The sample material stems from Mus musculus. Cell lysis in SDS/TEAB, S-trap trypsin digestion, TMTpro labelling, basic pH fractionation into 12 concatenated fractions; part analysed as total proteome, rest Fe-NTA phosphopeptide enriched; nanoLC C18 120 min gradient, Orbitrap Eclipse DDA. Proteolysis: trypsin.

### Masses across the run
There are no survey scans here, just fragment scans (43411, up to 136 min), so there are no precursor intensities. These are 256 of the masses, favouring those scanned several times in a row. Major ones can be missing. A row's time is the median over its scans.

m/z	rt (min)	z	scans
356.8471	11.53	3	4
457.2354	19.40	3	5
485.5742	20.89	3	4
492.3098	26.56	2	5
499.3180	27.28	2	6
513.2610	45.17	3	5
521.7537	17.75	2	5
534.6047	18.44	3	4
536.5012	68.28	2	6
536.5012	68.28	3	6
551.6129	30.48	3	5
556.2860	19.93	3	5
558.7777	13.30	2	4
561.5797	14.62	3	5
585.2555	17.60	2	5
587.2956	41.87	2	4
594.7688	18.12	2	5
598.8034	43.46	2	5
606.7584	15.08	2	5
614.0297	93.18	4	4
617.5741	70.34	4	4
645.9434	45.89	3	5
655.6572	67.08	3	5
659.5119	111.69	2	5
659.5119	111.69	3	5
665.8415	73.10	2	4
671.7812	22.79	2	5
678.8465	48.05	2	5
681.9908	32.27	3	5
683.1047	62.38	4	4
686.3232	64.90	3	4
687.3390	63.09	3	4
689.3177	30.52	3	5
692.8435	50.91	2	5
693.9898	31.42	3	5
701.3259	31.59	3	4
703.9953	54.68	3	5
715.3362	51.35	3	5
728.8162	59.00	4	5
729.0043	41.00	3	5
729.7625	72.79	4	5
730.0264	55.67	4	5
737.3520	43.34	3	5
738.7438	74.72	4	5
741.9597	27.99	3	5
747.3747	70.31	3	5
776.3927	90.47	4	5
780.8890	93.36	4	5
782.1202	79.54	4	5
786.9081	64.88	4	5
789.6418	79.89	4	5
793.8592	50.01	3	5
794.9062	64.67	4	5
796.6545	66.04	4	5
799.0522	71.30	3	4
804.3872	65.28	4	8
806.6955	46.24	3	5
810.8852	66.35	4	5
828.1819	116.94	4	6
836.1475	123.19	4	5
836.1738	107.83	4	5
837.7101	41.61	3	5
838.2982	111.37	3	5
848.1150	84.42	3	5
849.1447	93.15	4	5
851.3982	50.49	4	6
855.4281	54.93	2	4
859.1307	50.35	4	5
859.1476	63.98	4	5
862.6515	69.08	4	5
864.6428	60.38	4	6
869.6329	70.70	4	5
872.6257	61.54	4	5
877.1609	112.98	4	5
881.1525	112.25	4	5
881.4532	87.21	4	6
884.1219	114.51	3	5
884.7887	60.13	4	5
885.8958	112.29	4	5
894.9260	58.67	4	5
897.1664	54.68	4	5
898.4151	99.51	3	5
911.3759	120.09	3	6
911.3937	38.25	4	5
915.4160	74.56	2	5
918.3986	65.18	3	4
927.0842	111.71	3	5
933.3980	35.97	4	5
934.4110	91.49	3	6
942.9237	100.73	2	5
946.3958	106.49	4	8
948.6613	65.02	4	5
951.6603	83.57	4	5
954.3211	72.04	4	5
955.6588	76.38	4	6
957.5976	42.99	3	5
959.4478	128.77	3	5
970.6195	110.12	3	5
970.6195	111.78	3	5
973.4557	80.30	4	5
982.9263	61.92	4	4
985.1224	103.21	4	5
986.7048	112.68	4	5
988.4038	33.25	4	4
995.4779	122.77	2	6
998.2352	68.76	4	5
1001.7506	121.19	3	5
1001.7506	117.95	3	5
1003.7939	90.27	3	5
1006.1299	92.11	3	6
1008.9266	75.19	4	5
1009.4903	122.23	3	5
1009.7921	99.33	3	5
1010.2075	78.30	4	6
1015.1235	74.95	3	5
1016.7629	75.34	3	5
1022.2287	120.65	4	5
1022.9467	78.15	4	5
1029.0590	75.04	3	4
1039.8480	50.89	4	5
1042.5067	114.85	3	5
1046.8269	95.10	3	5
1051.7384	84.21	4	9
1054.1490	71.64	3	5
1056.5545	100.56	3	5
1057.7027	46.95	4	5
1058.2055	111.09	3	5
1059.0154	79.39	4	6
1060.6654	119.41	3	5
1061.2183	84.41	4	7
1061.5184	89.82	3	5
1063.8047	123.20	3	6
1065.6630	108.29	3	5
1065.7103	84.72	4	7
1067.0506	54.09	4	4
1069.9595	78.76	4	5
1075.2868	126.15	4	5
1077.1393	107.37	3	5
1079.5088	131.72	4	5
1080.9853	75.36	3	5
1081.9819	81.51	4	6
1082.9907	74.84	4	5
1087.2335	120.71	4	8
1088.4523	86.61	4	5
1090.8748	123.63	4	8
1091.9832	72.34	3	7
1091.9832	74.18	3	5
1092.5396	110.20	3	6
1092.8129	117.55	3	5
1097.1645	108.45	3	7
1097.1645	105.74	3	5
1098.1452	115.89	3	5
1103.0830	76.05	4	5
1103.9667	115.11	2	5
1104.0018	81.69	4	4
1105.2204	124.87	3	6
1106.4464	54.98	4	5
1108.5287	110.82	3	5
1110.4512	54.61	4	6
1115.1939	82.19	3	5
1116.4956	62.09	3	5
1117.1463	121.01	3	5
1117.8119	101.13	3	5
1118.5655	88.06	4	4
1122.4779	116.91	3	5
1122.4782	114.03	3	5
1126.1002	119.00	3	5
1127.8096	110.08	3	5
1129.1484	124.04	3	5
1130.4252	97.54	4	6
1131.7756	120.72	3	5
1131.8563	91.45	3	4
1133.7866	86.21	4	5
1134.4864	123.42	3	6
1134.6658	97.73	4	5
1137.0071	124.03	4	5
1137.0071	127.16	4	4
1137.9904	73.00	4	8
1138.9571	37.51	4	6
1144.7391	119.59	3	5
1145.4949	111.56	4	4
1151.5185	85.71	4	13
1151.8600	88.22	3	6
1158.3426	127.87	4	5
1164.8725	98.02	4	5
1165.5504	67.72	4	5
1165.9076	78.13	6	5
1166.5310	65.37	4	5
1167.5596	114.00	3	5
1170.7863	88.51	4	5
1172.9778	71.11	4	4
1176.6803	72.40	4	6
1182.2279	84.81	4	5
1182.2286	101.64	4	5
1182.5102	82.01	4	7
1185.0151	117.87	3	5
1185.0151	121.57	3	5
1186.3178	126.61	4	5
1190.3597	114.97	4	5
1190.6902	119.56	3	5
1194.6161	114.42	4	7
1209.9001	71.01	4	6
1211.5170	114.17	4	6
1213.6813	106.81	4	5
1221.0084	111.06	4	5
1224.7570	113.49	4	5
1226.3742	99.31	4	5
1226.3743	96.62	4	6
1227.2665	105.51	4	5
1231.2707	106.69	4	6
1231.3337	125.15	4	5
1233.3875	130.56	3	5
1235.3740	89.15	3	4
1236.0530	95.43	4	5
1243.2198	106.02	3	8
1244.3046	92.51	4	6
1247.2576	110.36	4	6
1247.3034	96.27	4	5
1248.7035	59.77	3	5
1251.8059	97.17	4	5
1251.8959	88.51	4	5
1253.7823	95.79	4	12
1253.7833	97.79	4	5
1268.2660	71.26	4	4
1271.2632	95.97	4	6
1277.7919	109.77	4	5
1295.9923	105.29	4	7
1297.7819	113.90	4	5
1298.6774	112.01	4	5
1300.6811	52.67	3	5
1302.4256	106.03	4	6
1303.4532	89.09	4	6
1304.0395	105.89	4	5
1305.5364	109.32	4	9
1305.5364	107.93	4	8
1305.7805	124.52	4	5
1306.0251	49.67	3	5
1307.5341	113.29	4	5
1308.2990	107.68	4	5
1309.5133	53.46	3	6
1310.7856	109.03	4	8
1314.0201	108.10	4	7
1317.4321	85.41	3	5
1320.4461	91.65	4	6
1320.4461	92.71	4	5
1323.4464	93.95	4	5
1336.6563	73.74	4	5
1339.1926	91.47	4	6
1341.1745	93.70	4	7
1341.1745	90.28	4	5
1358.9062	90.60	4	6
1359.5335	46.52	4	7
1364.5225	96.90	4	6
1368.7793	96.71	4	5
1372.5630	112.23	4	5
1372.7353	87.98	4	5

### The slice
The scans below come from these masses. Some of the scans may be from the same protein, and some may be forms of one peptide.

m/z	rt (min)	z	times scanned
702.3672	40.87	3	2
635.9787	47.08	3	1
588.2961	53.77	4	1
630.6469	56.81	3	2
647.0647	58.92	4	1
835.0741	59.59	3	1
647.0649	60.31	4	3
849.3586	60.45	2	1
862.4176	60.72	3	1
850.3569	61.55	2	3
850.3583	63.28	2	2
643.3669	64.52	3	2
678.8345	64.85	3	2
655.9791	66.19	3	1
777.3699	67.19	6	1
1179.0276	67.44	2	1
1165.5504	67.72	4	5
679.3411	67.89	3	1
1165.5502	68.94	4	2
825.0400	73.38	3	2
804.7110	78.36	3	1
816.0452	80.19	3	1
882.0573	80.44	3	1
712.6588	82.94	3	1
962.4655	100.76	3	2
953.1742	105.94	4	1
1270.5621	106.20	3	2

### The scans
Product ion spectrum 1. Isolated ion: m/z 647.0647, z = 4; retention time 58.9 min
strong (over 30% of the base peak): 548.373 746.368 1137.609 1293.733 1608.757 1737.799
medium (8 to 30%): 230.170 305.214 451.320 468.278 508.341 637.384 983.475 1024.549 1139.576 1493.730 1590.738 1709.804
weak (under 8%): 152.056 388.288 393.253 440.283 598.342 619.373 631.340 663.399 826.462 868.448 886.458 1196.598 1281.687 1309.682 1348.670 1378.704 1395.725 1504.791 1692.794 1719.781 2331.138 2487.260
Best match: (+304.21)-RRYEDDGIS(+79.97)DDEIEGK(+304.21)
ID confidence: 99%
Peak identities: cleaved tag = 305.214, y(1)+ = 451.320, y(2)+ = 508.341, y(3)-H2O+ = 619.373, y(3)+ = 637.384, b(5)+ = 1024.549, b(6)+ = 1139.576, b(7)+ = 1196.598, a(8)+ = 1281.687, b(8)+ = 1309.682, b(9)-H3PO4+ = 1378.704, b(10)-H3PO4+ = 1493.730, b(11)-H3PO4+ = 1608.757, b(12)-H3PO4+ = 1737.799

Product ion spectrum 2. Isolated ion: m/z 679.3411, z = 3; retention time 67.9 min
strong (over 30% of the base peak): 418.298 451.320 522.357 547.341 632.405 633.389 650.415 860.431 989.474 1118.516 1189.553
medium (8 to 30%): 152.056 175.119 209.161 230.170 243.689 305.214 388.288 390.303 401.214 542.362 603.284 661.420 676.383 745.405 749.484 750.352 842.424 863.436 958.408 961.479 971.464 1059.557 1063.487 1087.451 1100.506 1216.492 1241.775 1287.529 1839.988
Best match: (+304.21)-IEES(+79.97)DEEAVQAK(+304.21)
ID confidence: 99%
Peak identities: cleaved tag = 305.214, a(1)+ = 390.303, b(1)+ = 418.298, y(1)+ = 451.320, y(2)+ = 522.357, b(2)+ = 547.341, y(3)-H2O+ = 632.405, y(3)-NH3+ = 633.389, y(3)+ = 650.415, b(3)+ = 676.383, b(4)-H3PO4+ = 745.405, y(4)+ = 749.484, b(5)-H3PO4+ = 860.431, b(5)+ = 958.408, b(6)-H3PO4+ = 989.474, b(6)+ = 1087.451, b(7)-H3PO4+ = 1118.516, b(8)-H3PO4+ = 1189.553, b(7)+ = 1216.492, b(8)+ = 1287.529

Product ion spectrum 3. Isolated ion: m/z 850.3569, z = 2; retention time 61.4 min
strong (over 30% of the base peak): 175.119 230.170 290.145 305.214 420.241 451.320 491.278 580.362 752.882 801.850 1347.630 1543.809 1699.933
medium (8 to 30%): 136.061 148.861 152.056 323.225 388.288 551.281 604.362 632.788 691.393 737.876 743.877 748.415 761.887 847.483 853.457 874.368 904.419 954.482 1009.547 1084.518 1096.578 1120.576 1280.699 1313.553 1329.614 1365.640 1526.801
Best match: (+304.21)-DMPAAGS(+79.97)LGSSS(+79.97)R
ID confidence: 25%
Alternative assignments: (+304.21)-DMPAAGS(+79.97)LGS(+79.97)SSR, 20%; (+304.21)-DMPAAGS(+79.97)LGSS(+79.97)SR, 20%; (+304.21)-DMPAAGSLGS(+79.97)SS(+79.97)R, 10%; other, 25%
Peak identities for the leading candidate: y(1)+ = 175.119, cleaved tag = 305.214, b(1)+ = 420.241, b(2)+ = 551.281
Apparently also in the isolation window: (+304.21)-DAISGVGTDEK(+304.21) (2+), giving y(1)+ = 451.320, b(2)+ = 491.278, y(2)+ = 580.362, b(3)+ = 604.362, b(4)+ = 691.393, b(5)+ = 748.415, b(6)+ = 847.483, y(5)+ = 853.457, y(7)+ = 1009.547, y(8)+ = 1096.578, b(9)+ = 1120.576, y(10)+ = 1280.699

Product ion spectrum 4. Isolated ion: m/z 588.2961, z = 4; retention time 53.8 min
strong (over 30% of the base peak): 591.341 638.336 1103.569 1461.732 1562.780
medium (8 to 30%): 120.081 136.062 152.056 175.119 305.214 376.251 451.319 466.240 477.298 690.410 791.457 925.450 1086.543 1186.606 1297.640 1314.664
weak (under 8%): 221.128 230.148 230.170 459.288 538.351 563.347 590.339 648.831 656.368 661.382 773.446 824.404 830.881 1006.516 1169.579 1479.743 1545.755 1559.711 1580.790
Best match: (+304.21)-ATNVTFQT(+79.97)PPRDPQTHR
ID confidence: 99%
Peak identities: F immonium = 120.081, y(1)+ = 175.119, cleaved tag = 305.214, b(1)+ = 376.251, b(2)-H2O+ = 459.288, PPRD internal = 466.240, b(2)+ = 477.298, a(3)+ = 563.347, b(3)+ = 591.341, y(5)+ = 638.336, b(4)+ = 690.410, b(5)-H2O+ = 773.446, b(5)+ = 791.457, y(13)++ = 830.881, y(8)+ = 1006.516, y(9)-NH3+ = 1086.543, y(9)+ = 1103.569, y(10)-H3PO4+ = 1186.606, y(11)-H3PO4+ = 1314.664, y(12)-H3PO4+ = 1461.732, y(12)+ = 1559.711, y(13)-H3PO4+ = 1562.780, b(11)-NH3+ = 1580.790

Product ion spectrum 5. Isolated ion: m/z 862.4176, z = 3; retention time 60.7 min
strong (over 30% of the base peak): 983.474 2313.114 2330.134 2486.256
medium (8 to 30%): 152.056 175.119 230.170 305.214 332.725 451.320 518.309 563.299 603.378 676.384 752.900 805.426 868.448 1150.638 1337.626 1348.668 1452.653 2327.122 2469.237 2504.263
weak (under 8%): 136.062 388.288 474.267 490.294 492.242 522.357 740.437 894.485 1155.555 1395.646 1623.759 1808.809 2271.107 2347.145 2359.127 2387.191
Best match: (+304.21)-RYEDDGIS(+79.97)DDEIEGK(+304.21)R
ID confidence: 90%
Peak identities: y(1)+ = 175.119, cleaved tag = 305.214, y(3)++ = 332.725, b(5)++ = 492.242, y(6)++ = 518.309, y(11)-H3PO4++ = 752.900, b(4)+ = 868.448, b(5)+ = 983.474, y(7)+ = 1150.638, b(9)-H3PO4+ = 1337.626, b(10)-H3PO4+ = 1452.653

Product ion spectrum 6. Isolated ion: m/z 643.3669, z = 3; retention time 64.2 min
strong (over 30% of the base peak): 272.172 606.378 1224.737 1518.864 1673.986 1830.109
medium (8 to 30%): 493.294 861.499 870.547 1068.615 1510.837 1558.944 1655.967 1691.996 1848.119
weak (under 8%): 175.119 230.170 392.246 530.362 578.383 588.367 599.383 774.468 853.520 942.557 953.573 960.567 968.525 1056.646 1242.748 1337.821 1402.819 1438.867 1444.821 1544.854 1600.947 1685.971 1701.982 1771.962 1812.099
Best match: (+304.21)-STLPASVPK(+304.21)S(+79.97)PR
ID confidence: 99%
Peak identities: y(1)+ = 175.119, y(2)+ = 272.172, b(1)+ = 392.246, b(2)+ = 493.294, PK(+304.21) internal = 530.362, a(3)+ = 578.383, b(3)-H2O+ = 588.367, b(3)+ = 606.378, b(5)+ = 774.468, b(6)+ = 861.499, y(5)-H3PO4+ = 870.547, b(7)-H2O+ = 942.557, b(7)+ = 960.567, y(5)+ = 968.525, y(7)-H3PO4+ = 1056.646, y(9)-H3PO4+ = 1224.737, y(10)-H3PO4+ = 1337.821, y(11)-H3PO4+ = 1438.867, b(10)-H3PO4+ = 1558.944

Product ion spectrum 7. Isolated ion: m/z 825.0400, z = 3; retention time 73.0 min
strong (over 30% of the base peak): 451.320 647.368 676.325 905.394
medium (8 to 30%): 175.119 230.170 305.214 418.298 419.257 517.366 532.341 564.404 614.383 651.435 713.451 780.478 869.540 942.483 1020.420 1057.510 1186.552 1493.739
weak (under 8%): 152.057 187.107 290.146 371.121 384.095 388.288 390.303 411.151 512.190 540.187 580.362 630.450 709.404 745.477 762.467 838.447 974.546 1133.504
Best match: (+304.21)-NLDPS(+79.97)EDEAS(+79.97)GNESIK(+304.21)
ID confidence: 99%
Peak identities: cleaved tag = 305.214, b(1)+ = 419.257, y(1)+ = 451.320, b(2)+ = 532.341, y(2)+ = 564.404, b(3)+ = 647.368, y(3)+ = 651.435, y(4)-H2O+ = 762.467, y(4)+ = 780.478, b(6)-H3PO4+ = 942.483, b(7)-H3PO4+ = 1057.510, b(8)-H3PO4+ = 1186.552

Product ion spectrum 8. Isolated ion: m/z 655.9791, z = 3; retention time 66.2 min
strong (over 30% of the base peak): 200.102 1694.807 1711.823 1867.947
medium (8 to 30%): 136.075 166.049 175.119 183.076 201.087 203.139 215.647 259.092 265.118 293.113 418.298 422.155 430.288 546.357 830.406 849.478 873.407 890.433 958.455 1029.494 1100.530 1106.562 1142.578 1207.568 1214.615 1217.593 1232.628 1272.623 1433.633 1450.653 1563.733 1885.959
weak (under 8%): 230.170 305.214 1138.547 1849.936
Best match: (+304.21)-IQDS(+79.97)FTSEEDRVR
ID confidence: 90%
Peak identities: y(1)+ = 175.119, y(3)++ = 215.647, cleaved tag = 305.214, b(1)+ = 418.298, y(3)+ = 430.288, b(2)+ = 546.357, y(7)-NH3+ = 873.407, y(7)+ = 890.433, y(9)+ = 1138.547, y(10)-H3PO4+ = 1207.568, y(12)-H3PO4+ = 1450.653

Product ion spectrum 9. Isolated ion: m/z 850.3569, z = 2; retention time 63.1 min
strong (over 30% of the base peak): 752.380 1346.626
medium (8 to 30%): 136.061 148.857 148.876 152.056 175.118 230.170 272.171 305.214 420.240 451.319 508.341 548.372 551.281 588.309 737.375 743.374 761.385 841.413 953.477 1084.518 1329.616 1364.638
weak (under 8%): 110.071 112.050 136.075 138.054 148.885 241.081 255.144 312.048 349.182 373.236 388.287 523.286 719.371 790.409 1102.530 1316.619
Best match: (+304.21)-DMPAAGS(+79.97)LGS(+79.97)SSR
ID confidence: 80%
Alternative assignments: other, 20%
Peak identities: y(1)+ = 175.118, cleaved tag = 305.214, y(3)+ = 349.182, b(1)+ = 420.240, a(2)+ = 523.286, b(2)+ = 551.281, y(6)-H3PO4+ = 588.309, b(4)+ = 719.371, b(5)+ = 790.409

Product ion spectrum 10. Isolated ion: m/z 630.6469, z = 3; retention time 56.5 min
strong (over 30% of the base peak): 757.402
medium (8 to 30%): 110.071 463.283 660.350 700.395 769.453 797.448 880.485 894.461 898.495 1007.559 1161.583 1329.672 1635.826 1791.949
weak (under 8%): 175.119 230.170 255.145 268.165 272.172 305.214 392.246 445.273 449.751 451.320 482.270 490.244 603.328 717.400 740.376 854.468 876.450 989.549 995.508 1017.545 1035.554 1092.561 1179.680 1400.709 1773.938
Best match: (+304.21)-SAPAS(+79.97)PTHPGLMSPR
ID confidence: 99%
Peak identities: H immonium = 110.071, y(1)+ = 175.119, y(2)-NH3+ = 255.145, PGL internal = 268.165, y(2)+ = 272.172, cleaved tag = 305.214, b(1)+ = 392.246, b(2)-H2O+ = 445.273, b(2)+ = 463.283, y(4)+ = 490.244, y(5)+ = 603.328, y(6)+ = 660.350, b(5)-H3PO4+ = 700.395, y(7)-NH3+ = 740.376, y(7)+ = 757.402, b(6)-H3PO4+ = 797.448, y(8)-H2O+ = 876.450, y(8)+ = 894.461, b(7)-H3PO4+ = 898.495, y(9)+ = 995.508, b(8)-H3PO4+ = 1035.554, y(10)+ = 1092.561, y(11)-H3PO4+ = 1161.583, y(13)-H3PO4+ = 1329.672

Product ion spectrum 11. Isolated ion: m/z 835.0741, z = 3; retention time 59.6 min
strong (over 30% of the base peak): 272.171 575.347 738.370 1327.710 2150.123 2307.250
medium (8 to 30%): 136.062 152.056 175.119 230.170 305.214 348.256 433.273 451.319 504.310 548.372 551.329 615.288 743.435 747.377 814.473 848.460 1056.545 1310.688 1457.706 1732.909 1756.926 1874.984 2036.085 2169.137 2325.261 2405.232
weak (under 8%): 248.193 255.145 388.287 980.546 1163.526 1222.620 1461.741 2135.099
Best match: (+304.21)-QAAPAAPS(+79.97)PPERPAEPVT(+79.97)PR
ID confidence: 99%
Peak identities: y(1)+ = 175.119, y(2)-NH3+ = 255.145, y(2)+ = 272.171, cleaved tag = 305.214, b(1)+ = 433.273, b(2)+ = 504.310, y(5)-H3PO4+ = 551.329, b(3)+ = 575.347, b(5)+ = 743.435, b(6)+ = 814.473, y(8)-H3PO4+ = 848.460, b(8)-H3PO4+ = 980.546, y(12)-H3PO4+ = 1327.710, b(15)-H3PO4+ = 1756.926

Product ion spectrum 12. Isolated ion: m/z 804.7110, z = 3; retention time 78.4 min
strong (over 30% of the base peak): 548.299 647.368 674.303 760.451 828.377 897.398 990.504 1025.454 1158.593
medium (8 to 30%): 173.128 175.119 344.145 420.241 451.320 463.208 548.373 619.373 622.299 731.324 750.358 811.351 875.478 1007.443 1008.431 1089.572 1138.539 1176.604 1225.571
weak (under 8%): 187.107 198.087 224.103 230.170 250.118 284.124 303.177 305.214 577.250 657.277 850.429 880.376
Best match: (+304.21)-DQVLDDVSIQS(+79.97)PGPNC(+57.02)QR
ID confidence: 99%
Peak identities: y(1)+ = 175.119, VS internal = 187.107, y(2)+ = 303.177, cleaved tag = 305.214, LDD internal = 344.145, b(1)+ = 420.241, y(3)+ = 463.208, b(2)+ = 548.299, y(4)+ = 577.250, a(3)+ = 619.373, b(3)+ = 647.368, y(5)-NH3+ = 657.277, y(5)+ = 674.303, y(6)+ = 731.324, b(4)+ = 760.451, y(7)-NH3+ = 811.351, y(7)+ = 828.377, b(5)+ = 875.478, y(8)-H3PO4+ = 897.398, b(6)+ = 990.504, y(9)-H3PO4+ = 1025.454, b(7)+ = 1089.572, y(10)-H3PO4+ = 1138.539, b(8)-H2O+ = 1158.593, b(8)+ = 1176.604, y(11)-H3PO4+ = 1225.571

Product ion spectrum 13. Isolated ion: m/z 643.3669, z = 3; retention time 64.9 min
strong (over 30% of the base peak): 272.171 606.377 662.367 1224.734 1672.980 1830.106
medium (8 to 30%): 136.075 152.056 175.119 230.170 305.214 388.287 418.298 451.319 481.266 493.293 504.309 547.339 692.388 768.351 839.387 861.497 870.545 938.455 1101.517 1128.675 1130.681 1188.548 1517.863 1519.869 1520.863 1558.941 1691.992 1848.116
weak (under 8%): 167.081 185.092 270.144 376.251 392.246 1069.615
The same precursor as scan 6. The peaks in common include that scan's b(1)+, b(2)+, b(3)+, b(6)+, y(1)+ and y(2)+.
Best match: (+304.21)-STLPASVPK(+304.21)S(+79.97)PR
ID confidence: 99%
Peak identities: y(1)+ = 175.119, y(2)+ = 272.171, cleaved tag = 305.214, b(1)+ = 392.246, b(2)+ = 493.293, b(3)+ = 606.377, b(6)+ = 861.497, y(5)-H3PO4+ = 870.545, y(9)-H3PO4+ = 1224.734, b(10)-H3PO4+ = 1558.941

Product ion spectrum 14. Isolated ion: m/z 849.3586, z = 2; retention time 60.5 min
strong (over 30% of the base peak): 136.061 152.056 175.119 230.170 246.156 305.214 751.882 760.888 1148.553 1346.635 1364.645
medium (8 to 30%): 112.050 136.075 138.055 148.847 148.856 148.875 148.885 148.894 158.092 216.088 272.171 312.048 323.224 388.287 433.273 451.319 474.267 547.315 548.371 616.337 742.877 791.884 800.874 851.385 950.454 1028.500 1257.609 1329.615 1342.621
Best match: (+304.21)-QNS(+79.97)VES(+79.97)DLDAR
ID confidence: 99%
Peak identities: y(1)-NH3+ = 158.092, y(1)+ = 175.119, y(2)+ = 246.156, cleaved tag = 305.214, b(1)+ = 433.273, y(4)+ = 474.267, b(2)+ = 547.315, b(3)-H3PO4+ = 616.337

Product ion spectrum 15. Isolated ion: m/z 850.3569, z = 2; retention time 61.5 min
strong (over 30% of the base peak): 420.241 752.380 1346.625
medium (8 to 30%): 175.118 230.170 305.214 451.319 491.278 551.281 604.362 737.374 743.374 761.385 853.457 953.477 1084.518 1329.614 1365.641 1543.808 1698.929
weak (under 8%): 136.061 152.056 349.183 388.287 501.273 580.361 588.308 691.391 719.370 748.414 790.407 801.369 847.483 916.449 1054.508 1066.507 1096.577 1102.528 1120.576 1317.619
Best match: (+304.21)-DMPAAGS(+79.97)LGS(+79.97)SSR
ID confidence: 90%
Peak identities: y(1)+ = 175.118, cleaved tag = 305.214, y(3)+ = 349.183, b(1)+ = 420.241, b(2)+ = 551.281, y(6)-H3PO4+ = 588.308, b(4)+ = 719.370, b(5)+ = 790.407, prec-H3PO4++ = 801.369, b(7)-H3PO4+ = 916.449
Apparently also in the isolation window: (+304.21)-DAISGVGTDEK(+304.21) (2+), giving y(1)+ = 451.319, b(2)+ = 491.278, y(2)+ = 580.361, b(3)+ = 604.362, b(4)+ = 691.391, b(5)+ = 748.414, b(6)+ = 847.483, y(5)+ = 853.457, y(8)+ = 1096.577, b(9)+ = 1120.576

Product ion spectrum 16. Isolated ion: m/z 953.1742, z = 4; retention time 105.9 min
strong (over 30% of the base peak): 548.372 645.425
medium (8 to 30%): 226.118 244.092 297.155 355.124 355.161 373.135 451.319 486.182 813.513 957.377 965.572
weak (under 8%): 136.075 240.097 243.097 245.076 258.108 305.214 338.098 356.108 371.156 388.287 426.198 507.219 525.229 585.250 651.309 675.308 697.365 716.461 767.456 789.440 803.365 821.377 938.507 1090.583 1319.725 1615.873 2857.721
Best match: (+42.01)-AEQDVENELLDYDEDEEPQAPQEST(+79.97)PAPPK(+304.21)
ID confidence: 50%
Alternative assignments: (+42.01)-AEQDVENELLDYDEDEEPQAPQES(+79.97)TPAPPK(+304.21), 30%; (+42.01)-AEQDVENELLDY(+79.97)DEDEEPQAPQESTPAPPK(+304.21), 5%
Peak identities for the leading candidate: Y immonium = 136.075, PQ internal = 226.118, EQ-H2O internal = 240.097, b(2)+ = 243.097, QD internal = 244.092, DE internal = 245.076, EQ internal = 258.108, PQA internal = 297.155, cleaved tag = 305.214, EQD-H2O internal = 355.124, EPQ internal = 355.161, b(3)+ = 371.156, EQD internal = 373.135, EPQA internal = 426.198, y(1)+ = 451.319, b(4)+ = 486.182, y(2)+ = 548.372, b(5)+ = 585.250, y(3)+ = 645.425, PQAPQE internal = 651.309, y(4)+ = 716.461, y(5)+ = 813.513, b(8)+ = 957.377

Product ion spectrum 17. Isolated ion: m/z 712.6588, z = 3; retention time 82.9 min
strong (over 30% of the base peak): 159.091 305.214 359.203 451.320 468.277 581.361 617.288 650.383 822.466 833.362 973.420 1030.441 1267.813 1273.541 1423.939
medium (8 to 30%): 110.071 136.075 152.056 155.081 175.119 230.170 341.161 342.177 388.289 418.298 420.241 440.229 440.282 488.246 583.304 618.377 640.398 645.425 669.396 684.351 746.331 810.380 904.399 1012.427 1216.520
Best match: (+304.21)-YLSPGWGS(+79.97)ASEEEPSR
ID confidence: 99%
Peak identities: Y immonium = 136.075, PG internal = 155.081, W immonium = 159.091, y(1)+ = 175.119, cleaved tag = 305.214, PGW internal = 341.161, y(3)-NH3+ = 342.177, y(3)+ = 359.203, a(1)+ = 440.282, b(1)+ = 468.277, y(4)+ = 488.246, b(2)+ = 581.361, y(5)+ = 617.288, a(3)+ = 640.398, b(3)-H2O+ = 650.383, y(6)+ = 746.331, b(5)+ = 822.466, y(7)+ = 833.362, y(8)+ = 904.399, y(9)-H3PO4+ = 973.420, y(10)-H3PO4+ = 1030.441, y(11)-H3PO4+ = 1216.520, y(12)-H3PO4+ = 1273.541

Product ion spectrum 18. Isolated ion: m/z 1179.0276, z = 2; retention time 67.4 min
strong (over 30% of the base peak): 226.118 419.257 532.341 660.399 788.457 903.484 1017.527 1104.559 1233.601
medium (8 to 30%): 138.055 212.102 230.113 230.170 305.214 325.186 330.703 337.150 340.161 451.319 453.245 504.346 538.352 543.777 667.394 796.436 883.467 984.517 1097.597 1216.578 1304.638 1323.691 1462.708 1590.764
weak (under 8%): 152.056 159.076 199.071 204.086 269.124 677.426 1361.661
Best match: (+304.21)-NIQQDNSEAGTQPQVQT(+79.97)D
ID confidence: 99%
Peak identities: GT internal = 159.076, TQ-H2O internal = 212.102, QP internal = 226.118, TQ internal = 230.113, cleaved tag = 305.214, PQV internal = 325.186, b(1)+ = 419.257, QPQV internal = 453.245, a(2)+ = 504.346, b(2)+ = 532.341, b(3)+ = 660.399, b(4)+ = 788.457, b(5)+ = 903.484, b(6)+ = 1017.527, b(7)+ = 1104.559, b(8)-NH3+ = 1216.578, b(8)+ = 1233.601, b(9)+ = 1304.638, b(10)+ = 1361.661, b(11)+ = 1462.708, b(12)+ = 1590.764

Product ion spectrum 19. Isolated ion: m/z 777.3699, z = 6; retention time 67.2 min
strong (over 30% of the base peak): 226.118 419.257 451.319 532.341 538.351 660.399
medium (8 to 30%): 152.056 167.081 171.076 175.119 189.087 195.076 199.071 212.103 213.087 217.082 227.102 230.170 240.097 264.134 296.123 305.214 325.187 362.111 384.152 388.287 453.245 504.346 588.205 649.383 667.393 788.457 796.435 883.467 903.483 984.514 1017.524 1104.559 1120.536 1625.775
Best match: (+304.21)-NIQQDNSEAGTQPQVQTDGQQTSQSPPS(+79.97)PELTSEESK(+304.21)
ID confidence: 40%
Alternative assignments: (+304.21)-NIQQDNSEAGTQPQVQTDGQQTSQS(+79.97)PPSPELTSEESK(+304.21), 30%; (+304.21)-NIQQDNSEAGTQPQVQTDGQQTS(+79.97)QSPPSPELTSEESK(+304.21), 5%; other, 25%
Peak identities for the leading candidate: TS-H2O internal = 171.076, TS internal = 189.087, SE-H2O internal = 199.071, SE internal = 217.082, QP internal = 226.118, PE internal = 227.102, cleaved tag = 305.214, PQV internal = 325.187, PPS(+79.97) internal = 362.111, b(1)+ = 419.257, y(1)+ = 451.319, QPQV internal = 453.245, a(2)+ = 504.346, b(2)+ = 532.341, y(2)+ = 538.351, PPS(+79.97)PE internal = 588.205, y(3)-H2O+ = 649.383, b(3)+ = 660.399, y(3)+ = 667.393, b(4)+ = 788.457, y(4)+ = 796.435, y(5)+ = 883.467, b(5)+ = 903.483, y(6)+ = 984.514, b(6)+ = 1017.524, b(7)+ = 1104.559

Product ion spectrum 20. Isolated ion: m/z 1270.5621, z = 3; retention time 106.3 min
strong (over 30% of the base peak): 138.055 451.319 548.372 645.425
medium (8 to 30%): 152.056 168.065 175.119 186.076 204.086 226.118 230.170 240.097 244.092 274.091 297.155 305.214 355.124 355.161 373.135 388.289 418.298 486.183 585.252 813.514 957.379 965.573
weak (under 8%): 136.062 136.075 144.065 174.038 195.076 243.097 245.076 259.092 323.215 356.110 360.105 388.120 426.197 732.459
Best match: (+42.01)-AEQDVENELLDYDEDEEPQAPQEST(+79.97)PAPPK(+304.21)
ID confidence: 55%
Alternative assignments: (+42.01)-AEQDVENELLDYDEDEEPQAPQES(+79.97)TPAPPK(+304.21), 35%
Peak identities for the leading candidate: Y immonium = 136.075, PQ internal = 226.118, b(2)+ = 243.097, QD internal = 244.092, DE internal = 245.076, EE internal = 259.092, PQA internal = 297.155, cleaved tag = 305.214, y(3)++ = 323.215, EQD-H2O internal = 355.124, EPQ internal = 355.161, DED internal = 360.105, EQD internal = 373.135, EPQA internal = 426.197, y(1)+ = 451.319, b(4)+ = 486.183, y(2)+ = 548.372, b(5)+ = 585.252, y(3)+ = 645.425, y(5)+ = 813.514, b(8)+ = 957.379

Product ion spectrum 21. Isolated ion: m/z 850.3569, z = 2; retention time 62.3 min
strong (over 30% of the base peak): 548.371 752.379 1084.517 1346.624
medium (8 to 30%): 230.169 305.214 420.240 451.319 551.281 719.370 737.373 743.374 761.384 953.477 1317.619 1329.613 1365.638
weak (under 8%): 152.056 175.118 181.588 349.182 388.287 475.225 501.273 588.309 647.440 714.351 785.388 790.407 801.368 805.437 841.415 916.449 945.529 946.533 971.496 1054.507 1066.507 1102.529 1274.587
Same precursor as scan 15. The peaks in common include that scan's b(1)+, b(2)+, b(4)+, b(5)+, y(1)+ and y(3)+.
Best match: (+304.21)-DMPAAGS(+79.97)LGS(+79.97)SSR
ID confidence: 90%
Peak identities: y(1)+ = 175.118, cleaved tag = 305.214, y(3)+ = 349.182, b(1)+ = 420.240, y(5)-H3PO4+ = 475.225, b(2)+ = 551.281, y(6)-H3PO4+ = 588.309, b(4)+ = 719.370, b(5)+ = 790.407, prec-H3PO4++ = 801.368, b(7)-H3PO4+ = 916.449

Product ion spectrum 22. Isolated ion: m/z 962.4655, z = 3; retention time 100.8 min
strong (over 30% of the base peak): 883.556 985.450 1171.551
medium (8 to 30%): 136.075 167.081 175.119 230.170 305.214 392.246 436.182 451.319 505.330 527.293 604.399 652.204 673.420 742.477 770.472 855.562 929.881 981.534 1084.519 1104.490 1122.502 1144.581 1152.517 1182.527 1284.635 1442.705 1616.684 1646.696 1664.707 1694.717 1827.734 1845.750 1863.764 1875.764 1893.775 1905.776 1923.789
Best match: (+304.21)-SLVS(+79.97)PIPS(+79.97)PTGTISVPNSC(+57.02)PASPR
ID confidence: 90%
Alternative assignments: (+304.21)-SLVS(+79.97)PIPSPT(+79.97)GTISVPNSC(+57.02)PASPR, 10%
Peak identities for the leading candidate: y(1)+ = 175.119, cleaved tag = 305.214, b(1)+ = 392.246, b(2)+ = 505.330, y(5)+ = 527.293, b(3)+ = 604.399, b(4)-H3PO4+ = 673.420, b(5)-H3PO4+ = 770.472, b(6)-H3PO4+ = 883.556, b(6)+ = 981.534, y(9)+ = 985.450, y(10)+ = 1084.519, y(11)+ = 1171.551, y(22)-NH3++ = 1182.527, y(12)+ = 1284.635, y(14)+ = 1442.705

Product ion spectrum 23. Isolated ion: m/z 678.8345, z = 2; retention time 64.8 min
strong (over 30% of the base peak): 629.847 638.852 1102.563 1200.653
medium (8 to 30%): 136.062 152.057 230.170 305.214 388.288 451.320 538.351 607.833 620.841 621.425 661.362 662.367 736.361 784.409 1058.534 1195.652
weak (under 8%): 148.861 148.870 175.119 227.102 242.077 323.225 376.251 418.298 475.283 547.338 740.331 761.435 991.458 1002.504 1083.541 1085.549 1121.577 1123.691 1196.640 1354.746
Best match: (+304.21)-TS(+79.97)WPPATGR
ID confidence: 50%
Alternative assignments: (+304.21)-T(+79.97)SWPPATGR, 40%
Peak identities for the leading candidate: y(1)+ = 175.119, cleaved tag = 305.214, b(2)-H3PO4+ = 475.283, prec-H3PO4++ = 629.847, b(3)-H3PO4+ = 661.362, y(7)+ = 784.409

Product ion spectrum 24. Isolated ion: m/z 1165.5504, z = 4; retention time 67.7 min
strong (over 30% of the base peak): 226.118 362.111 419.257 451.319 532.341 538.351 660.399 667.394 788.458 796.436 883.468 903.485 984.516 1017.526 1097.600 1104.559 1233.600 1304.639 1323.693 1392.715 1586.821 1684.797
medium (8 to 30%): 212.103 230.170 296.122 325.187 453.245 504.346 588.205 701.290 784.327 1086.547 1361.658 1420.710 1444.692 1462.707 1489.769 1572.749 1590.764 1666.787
Relative to scan 18, the neutral mass is about 2302.13 Da heavier. The peaks in common include scan 18's b(5)+, b(6)+, b(7)+, b(8)+, b(9)+, b(10)+, b(11)+ and b(12)+.
Best match: (+304.21)-NIQQDNSEAGTQPQVQTDGQQTSQSPPS(+79.97)PELTSEESK(+304.21)
ID confidence: 99%
Peak identities: QP internal = 226.118, PQV internal = 325.187, PPS(+79.97) internal = 362.111, b(1)+ = 419.257, y(1)+ = 451.319, QPQV internal = 453.245, a(2)+ = 504.346, b(2)+ = 532.341, y(2)+ = 538.351, PPS(+79.97)PE internal = 588.205, b(3)+ = 660.399, y(3)+ = 667.394, PPS(+79.97)PEL internal = 701.290, b(4)+ = 788.458, y(4)+ = 796.436, y(5)+ = 883.468, b(5)+ = 903.485, y(6)+ = 984.516, b(6)+ = 1017.526, b(7)-H2O+ = 1086.547, y(7)+ = 1097.600, b(7)+ = 1104.559, b(8)+ = 1233.600, b(9)+ = 1304.639, y(9)+ = 1323.693, b(10)+ = 1361.658, y(10)-H3PO4+ = 1392.715, b(11)-H2O+ = 1444.692, b(11)+ = 1462.707, y(11)-H3PO4+ = 1489.769, b(12)-H2O+ = 1572.749, y(12)-H3PO4+ = 1586.821, b(12)+ = 1590.764, y(12)-H2O+ = 1666.787, y(12)+ = 1684.797

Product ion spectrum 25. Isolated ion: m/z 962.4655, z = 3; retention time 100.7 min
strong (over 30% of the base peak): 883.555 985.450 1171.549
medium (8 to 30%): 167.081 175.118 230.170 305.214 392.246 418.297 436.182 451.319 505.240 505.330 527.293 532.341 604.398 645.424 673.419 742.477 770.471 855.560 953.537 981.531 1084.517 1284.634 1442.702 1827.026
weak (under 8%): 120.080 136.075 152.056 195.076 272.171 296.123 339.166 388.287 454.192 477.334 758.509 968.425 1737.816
Same precursor as scan 22 and at about the same time. The peaks in common include scan 22's b(6)+, y(1)+, y(5)+, y(9)+, y(10)+, y(11)+, y(12)+ and y(14)+.
Best match: (+304.21)-SLVS(+79.97)PIPS(+79.97)PTGTISVPNSC(+57.02)PASPR
ID confidence: 85%
Alternative assignments: (+304.21)-SLVS(+79.97)PIPSPT(+79.97)GTISVPNSC(+57.02)PASPR, 10%
Peak identities for the leading candidate: y(1)+ = 175.118, y(2)+ = 272.171, cleaved tag = 305.214, b(1)+ = 392.246, a(2)+ = 477.334, b(2)+ = 505.330, y(5)+ = 527.293, b(3)+ = 604.398, b(4)-H3PO4+ = 673.419, b(5)-H3PO4+ = 770.471, b(6)-H3PO4+ = 883.555, a(6)+ = 953.537, y(9)-NH3+ = 968.425, b(6)+ = 981.531, y(9)+ = 985.450, y(10)+ = 1084.517, y(11)+ = 1171.549, y(12)+ = 1284.634, y(14)+ = 1442.702

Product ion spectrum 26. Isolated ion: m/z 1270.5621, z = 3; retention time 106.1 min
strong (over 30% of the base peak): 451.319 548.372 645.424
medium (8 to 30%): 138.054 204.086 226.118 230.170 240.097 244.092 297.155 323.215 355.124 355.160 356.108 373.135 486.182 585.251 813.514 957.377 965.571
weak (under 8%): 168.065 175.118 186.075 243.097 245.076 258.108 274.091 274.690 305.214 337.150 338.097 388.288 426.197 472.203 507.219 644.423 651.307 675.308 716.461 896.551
Best match: (+42.01)-AEQDVENELLDYDEDEEPQAPQEST(+79.97)PAPPK(+304.21)
ID confidence: 80%
Alternative assignments: (+42.01)-AEQDVENELLDYDEDEEPQAPQES(+79.97)TPAPPK(+304.21), 5%
Peak identities for the leading candidate: PQ internal = 226.118, EQ-H2O internal = 240.097, b(2)+ = 243.097, QD internal = 244.092, DE internal = 245.076, EQ internal = 258.108, y(2)++ = 274.690, PQA internal = 297.155, cleaved tag = 305.214, y(3)++ = 323.215, EPQ-H2O internal = 337.150, EQD-H2O internal = 355.124, EPQ internal = 355.160, EQD internal = 373.135, EPQA internal = 426.197, y(1)+ = 451.319, EQDV internal = 472.203, b(4)+ = 486.182, y(2)+ = 548.372, b(5)+ = 585.251, y(3)+ = 645.424, PQAPQE internal = 651.307, y(4)+ = 716.461, y(5)+ = 813.514, y(6)-H3PO4+ = 896.551, b(8)+ = 957.377

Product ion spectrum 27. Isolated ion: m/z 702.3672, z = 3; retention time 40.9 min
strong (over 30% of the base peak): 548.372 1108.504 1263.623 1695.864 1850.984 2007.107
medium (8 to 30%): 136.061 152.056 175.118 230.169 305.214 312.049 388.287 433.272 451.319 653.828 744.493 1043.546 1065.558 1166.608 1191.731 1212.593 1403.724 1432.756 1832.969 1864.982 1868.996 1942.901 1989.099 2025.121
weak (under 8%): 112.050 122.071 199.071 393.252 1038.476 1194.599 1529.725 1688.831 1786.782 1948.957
Best match: (+304.21)-QQSSSSRES(+79.97)PVPK(+304.21)
ID confidence: 98%
Peak identities: cleaved tag = 305.214, b(1)+ = 433.272, y(1)+ = 451.319, y(2)+ = 548.372, y(4)+ = 744.493, b(7)+ = 1065.558, a(8)+ = 1166.608, b(8)+ = 1194.599, b(9)-H3PO4+ = 1263.623

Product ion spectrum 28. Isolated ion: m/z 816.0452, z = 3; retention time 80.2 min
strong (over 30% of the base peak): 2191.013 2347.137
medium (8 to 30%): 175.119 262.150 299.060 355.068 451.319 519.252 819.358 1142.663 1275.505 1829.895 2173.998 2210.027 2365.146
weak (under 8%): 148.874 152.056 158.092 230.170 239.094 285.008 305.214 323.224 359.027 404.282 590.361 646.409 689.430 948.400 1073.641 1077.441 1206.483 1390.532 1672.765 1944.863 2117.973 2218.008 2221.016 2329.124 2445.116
Best match: (+304.21)-VWVLRDS(+79.97)EEEGQDQESR
ID confidence: 99%
Peak identities: y(1)-NH3+ = 158.092, y(1)+ = 175.119, y(2)+ = 262.150, cleaved tag = 305.214, b(1)+ = 404.282, y(4)+ = 519.252, b(2)+ = 590.361, b(3)+ = 689.430, y(7)+ = 819.358, y(8)+ = 948.400, b(6)+ = 1073.641, y(9)+ = 1077.441, b(7)-H3PO4+ = 1142.663, y(10)+ = 1206.483, y(11)-H3PO4+ = 1275.505, y(12)-H3PO4+ = 1390.532, b(13)-H3PO4+ = 1829.895, y(16)-H3PO4+ = 1944.863

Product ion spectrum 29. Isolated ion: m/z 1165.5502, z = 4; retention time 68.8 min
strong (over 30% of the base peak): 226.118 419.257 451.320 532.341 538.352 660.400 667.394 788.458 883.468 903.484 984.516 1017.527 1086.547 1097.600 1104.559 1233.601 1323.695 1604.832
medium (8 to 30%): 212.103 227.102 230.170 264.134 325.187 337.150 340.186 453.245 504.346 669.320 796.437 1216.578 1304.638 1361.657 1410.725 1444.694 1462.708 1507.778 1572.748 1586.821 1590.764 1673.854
Same precursor as scan 24. A modification may sit on another residue here, which would move the fragments between the two sites. Recurring here: that scan's y(1)+, y(2)+, y(3)+, y(4)+, y(5)+, y(6)+, y(7)+ and y(9)+.
Best match: (+304.21)-NIQQDNSEAGTQPQVQTDGQQTSQS(+79.97)PPSPELTSEESK(+304.21)
ID confidence: 70%
Alternative assignments: (+304.21)-NIQQDNSEAGTQPQVQTDGQQTS(+79.97)QSPPSPELTSEESK(+304.21), 15%; (+304.21)-NIQQDNSEAGTQPQVQT(+79.97)DGQQTSQSPPSPELTSEESK(+304.21), 5%; (+304.21)-NIQQDNSEAGTQPQVQTDGQQT(+79.97)SQSPPSPELTSEESK(+304.21), 5%
Peak identities for the leading candidate: QP internal = 226.118, PE internal = 227.102, PQV internal = 325.187, PEL internal = 340.186, b(1)+ = 419.257, y(1)+ = 451.320, QPQV internal = 453.245, a(2)+ = 504.346, b(2)+ = 532.341, y(2)+ = 538.352, b(3)+ = 660.400, y(3)+ = 667.394, PQVQTD internal = 669.320, b(4)+ = 788.458, y(4)+ = 796.437, y(5)+ = 883.468, b(5)+ = 903.484, y(6)+ = 984.516, b(6)+ = 1017.527, b(7)-H2O+ = 1086.547, y(7)+ = 1097.600, b(7)+ = 1104.559, b(8)-NH3+ = 1216.578, b(8)+ = 1233.601, b(9)+ = 1304.638, y(9)+ = 1323.695, b(10)+ = 1361.657, y(10)+ = 1410.725, b(11)-H2O+ = 1444.694, b(11)+ = 1462.708, y(11)+ = 1507.778, b(12)-H2O+ = 1572.748, y(12)-H2O+ = 1586.821, b(12)+ = 1590.764, y(12)+ = 1604.832, y(13)-H3PO4+ = 1673.854

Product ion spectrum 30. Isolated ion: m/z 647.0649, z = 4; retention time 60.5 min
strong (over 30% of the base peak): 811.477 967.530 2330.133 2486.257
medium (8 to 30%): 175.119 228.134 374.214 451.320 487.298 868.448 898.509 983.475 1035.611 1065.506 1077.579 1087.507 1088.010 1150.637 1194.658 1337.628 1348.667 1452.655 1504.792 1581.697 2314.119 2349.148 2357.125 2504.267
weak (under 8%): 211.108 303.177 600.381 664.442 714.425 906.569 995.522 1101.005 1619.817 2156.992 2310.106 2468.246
Same neutral mass as scan 5, in a different charge state and at about the same time. The peaks in common include that scan's b(4)+, b(5)+, y(1)+ and y(7)+.
Best match: (+304.21)-RYEDDGIS(+79.97)DDEIEGK(+304.21)R
ID confidence: 90%
Peak identities: y(1)+ = 175.119, y(3)+ = 664.442, b(4)+ = 868.448, y(5)+ = 906.569, b(5)+ = 983.475, y(6)+ = 1035.611, y(7)+ = 1150.637, b(9)-H3PO4+ = 1337.628, b(10)-H3PO4+ = 1452.655, y(11)-H3PO4+ = 1504.792, b(11)-H3PO4+ = 1581.697, y(12)-H3PO4+ = 1619.817

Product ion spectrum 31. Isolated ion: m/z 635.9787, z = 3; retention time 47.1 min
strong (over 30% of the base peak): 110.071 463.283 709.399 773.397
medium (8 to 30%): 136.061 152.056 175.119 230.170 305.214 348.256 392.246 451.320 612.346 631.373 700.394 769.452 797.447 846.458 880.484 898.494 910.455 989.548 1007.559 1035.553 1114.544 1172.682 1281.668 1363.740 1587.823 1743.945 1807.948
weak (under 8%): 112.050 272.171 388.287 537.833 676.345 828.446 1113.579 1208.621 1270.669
Relative to scan 10, this peptide measures about 16.00 Da heavier. Recurring here: that scan's b(1)+, b(2)+, y(1)+ and y(2)+. Moved by the same mass: scan 10's y(6)+ to 676.345, y(7)+ to 773.397, y(8)+ to 910.455.
Best match: (+304.21)-SAPAS(+79.97)PTHPGLM(+15.99)SPR
ID confidence: 95%
Peak identities: H immonium = 110.071, y(1)+ = 175.119, y(2)+ = 272.171, cleaved tag = 305.214, b(1)+ = 392.246, b(2)+ = 463.283, y(6)-CH4SO+ = 612.346, b(4)+ = 631.373, y(6)+ = 676.345, b(5)-H3PO4+ = 700.394, y(7)-CH4SO+ = 709.399, y(7)+ = 773.397, b(6)-H3PO4+ = 797.447, y(8)-CH4SO+ = 846.458, b(7)-H3PO4+ = 898.494, y(8)+ = 910.455, b(8)-H3PO4+ = 1035.553

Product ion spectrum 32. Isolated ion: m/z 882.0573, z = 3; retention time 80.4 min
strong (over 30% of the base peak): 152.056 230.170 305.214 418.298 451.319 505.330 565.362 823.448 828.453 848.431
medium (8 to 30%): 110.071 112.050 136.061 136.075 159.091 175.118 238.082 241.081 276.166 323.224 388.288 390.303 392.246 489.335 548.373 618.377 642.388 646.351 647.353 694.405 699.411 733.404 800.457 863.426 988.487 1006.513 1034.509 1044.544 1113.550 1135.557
Best match: (+304.21)-LAEDDWTGM(+15.99)ES(+79.97)GEEENK(+304.21)
ID confidence: 95%
Peak identities: W immonium = 159.091, cleaved tag = 305.214, a(1)+ = 390.303, b(1)+ = 418.298, y(1)+ = 451.319, b(2)+ = 489.335, y(2)+ = 565.362, b(3)+ = 618.377, y(3)+ = 694.405, b(4)+ = 733.404, y(4)+ = 823.448, b(5)+ = 848.431, a(6)+ = 1006.513, b(6)+ = 1034.509, b(7)+ = 1135.557

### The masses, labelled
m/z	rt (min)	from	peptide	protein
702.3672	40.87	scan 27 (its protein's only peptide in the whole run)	(+304.21)-QQSSSSRES(+79.97)PVPK(+304.21)	Rasal2 (rests on one peptide)
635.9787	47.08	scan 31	(+304.21)-SAPAS(+79.97)PTHPGLM(+15.99)SPR	Foxk1
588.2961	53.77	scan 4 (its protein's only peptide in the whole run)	(+304.21)-ATNVTFQT(+79.97)PPRDPQTHR	Tacc3 (rests on one peptide)
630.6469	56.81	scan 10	(+304.21)-SAPAS(+79.97)PTHPGLMSPR	Foxk1
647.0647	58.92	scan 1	(+304.21)-RRYEDDGIS(+79.97)DDEIEGK(+304.21)	Kdm2a
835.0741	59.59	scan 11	(+304.21)-QAAPAAPS(+79.97)PPERPAEPVT(+79.97)PR	Cenpu
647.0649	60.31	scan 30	(+304.21)-RYEDDGIS(+79.97)DDEIEGK(+304.21)R	Kdm2a
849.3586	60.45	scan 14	(+304.21)-QNS(+79.97)VES(+79.97)DLDAR	Bptf
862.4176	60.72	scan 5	(+304.21)-RYEDDGIS(+79.97)DDEIEGK(+304.21)R	Kdm2a
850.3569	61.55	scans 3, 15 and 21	(+304.21)-DMPAAGS(+79.97)LGS(+79.97)SSR	Fat1
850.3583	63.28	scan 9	(+304.21)-DMPAAGS(+79.97)LGS(+79.97)SSR (uncertain)	Fat1, if the peptide is right
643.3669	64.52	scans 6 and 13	(+304.21)-STLPASVPK(+304.21)S(+79.97)PR	Bptf
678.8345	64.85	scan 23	(+304.21)-TS(+79.97)WPPATGR (site uncertain)	Arhgef5
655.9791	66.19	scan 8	(+304.21)-IQDS(+79.97)FTSEEDRVR	Pard3
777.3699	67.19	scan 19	(+304.21)-NIQQDNSEAGTQPQVQTDGQQTSQSPPS(+79.97)PELTSEESK(+304.21) (only a guess)	Hsph1, if the peptide is right
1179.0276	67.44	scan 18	(+304.21)-NIQQDNSEAGTQPQVQT(+79.97)D	Hsph1
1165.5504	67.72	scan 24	(+304.21)-NIQQDNSEAGTQPQVQTDGQQTSQSPPS(+79.97)PELTSEESK(+304.21)	Hsph1
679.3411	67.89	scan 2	(+304.21)-IEES(+79.97)DEEAVQAK(+304.21)	Kdm2a
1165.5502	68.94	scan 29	(+304.21)-NIQQDNSEAGTQPQVQTDGQQTSQS(+79.97)PPSPELTSEESK(+304.21) (site uncertain)	Hsph1
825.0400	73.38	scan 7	(+304.21)-NLDPS(+79.97)EDEAS(+79.97)GNESIK(+304.21)	Cenpu
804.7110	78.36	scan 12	(+304.21)-DQVLDDVSIQS(+79.97)PGPNC(+57.02)QR	Bptf
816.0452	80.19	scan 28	(+304.21)-VWVLRDS(+79.97)EEEGQDQESR	Arhgef5
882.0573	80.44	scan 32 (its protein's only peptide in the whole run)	(+304.21)-LAEDDWTGM(+15.99)ES(+79.97)GEEENK(+304.21)	Snupn (rests on one peptide)
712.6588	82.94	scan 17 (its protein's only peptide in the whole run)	(+304.21)-YLSPGWGS(+79.97)ASEEEPSR	Larp6 (rests on one peptide)
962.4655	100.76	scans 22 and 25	(+304.21)-SLVS(+79.97)PIPS(+79.97)PTGTISVPNSC(+57.02)PASPR (site uncertain)	Foxk1
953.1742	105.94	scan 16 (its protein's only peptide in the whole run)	(+42.01)-AEQDVENELLDYDEDEEPQAPQEST(+79.97)PAPPK(+304.21) (site uncertain)	Ddx39a (rests on one peptide)
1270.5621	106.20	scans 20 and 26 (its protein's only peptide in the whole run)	(+42.01)-AEQDVENELLDYDEDEEPQAPQEST(+79.97)PAPPK(+304.21) (site uncertain)	Ddx39a (rests on one peptide)

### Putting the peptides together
- Scans 1, 2, 5 and 30: 3 peptides of Lysine-specific demethylase 2A (Kdm2a, P59997). These scans cover residues 20-36 and 689-700 of its 1161 residues.
- Scans 6, 12, 13 and 14: 3 peptides of Bromodomain PHD finger transcription factor (Bptf, A2A654). These scans cover residues 1292-1320 and 1379-1390 of its 3036 residues.
- Scans 7 and 11: 2 peptides of Centromere protein U (Cenpu, Q8C4M7). These scans cover residues 102-117 and 157-176 of its 410 residues.
- Scans 10, 22, 25 and 31: 2 peptides of Forkhead box protein K1 (Foxk1, P42128). These scans cover residues 222-245 and 402-416 of its 719 residues.
- Scans 18, 24 and 29: 2 peptides of Heat shock protein 105 kDa (Hsph1, Q61699). These scans cover residues 531-567 of its 858 residues. Scan 19 may belong here too.
- Scans 23 and 28: 2 peptides of Rho guanine nucleotide exchange factor 5 (Arhgef5, E9Q7D5). These scans cover residues 313-329 and 882-890 of its 1581 residues.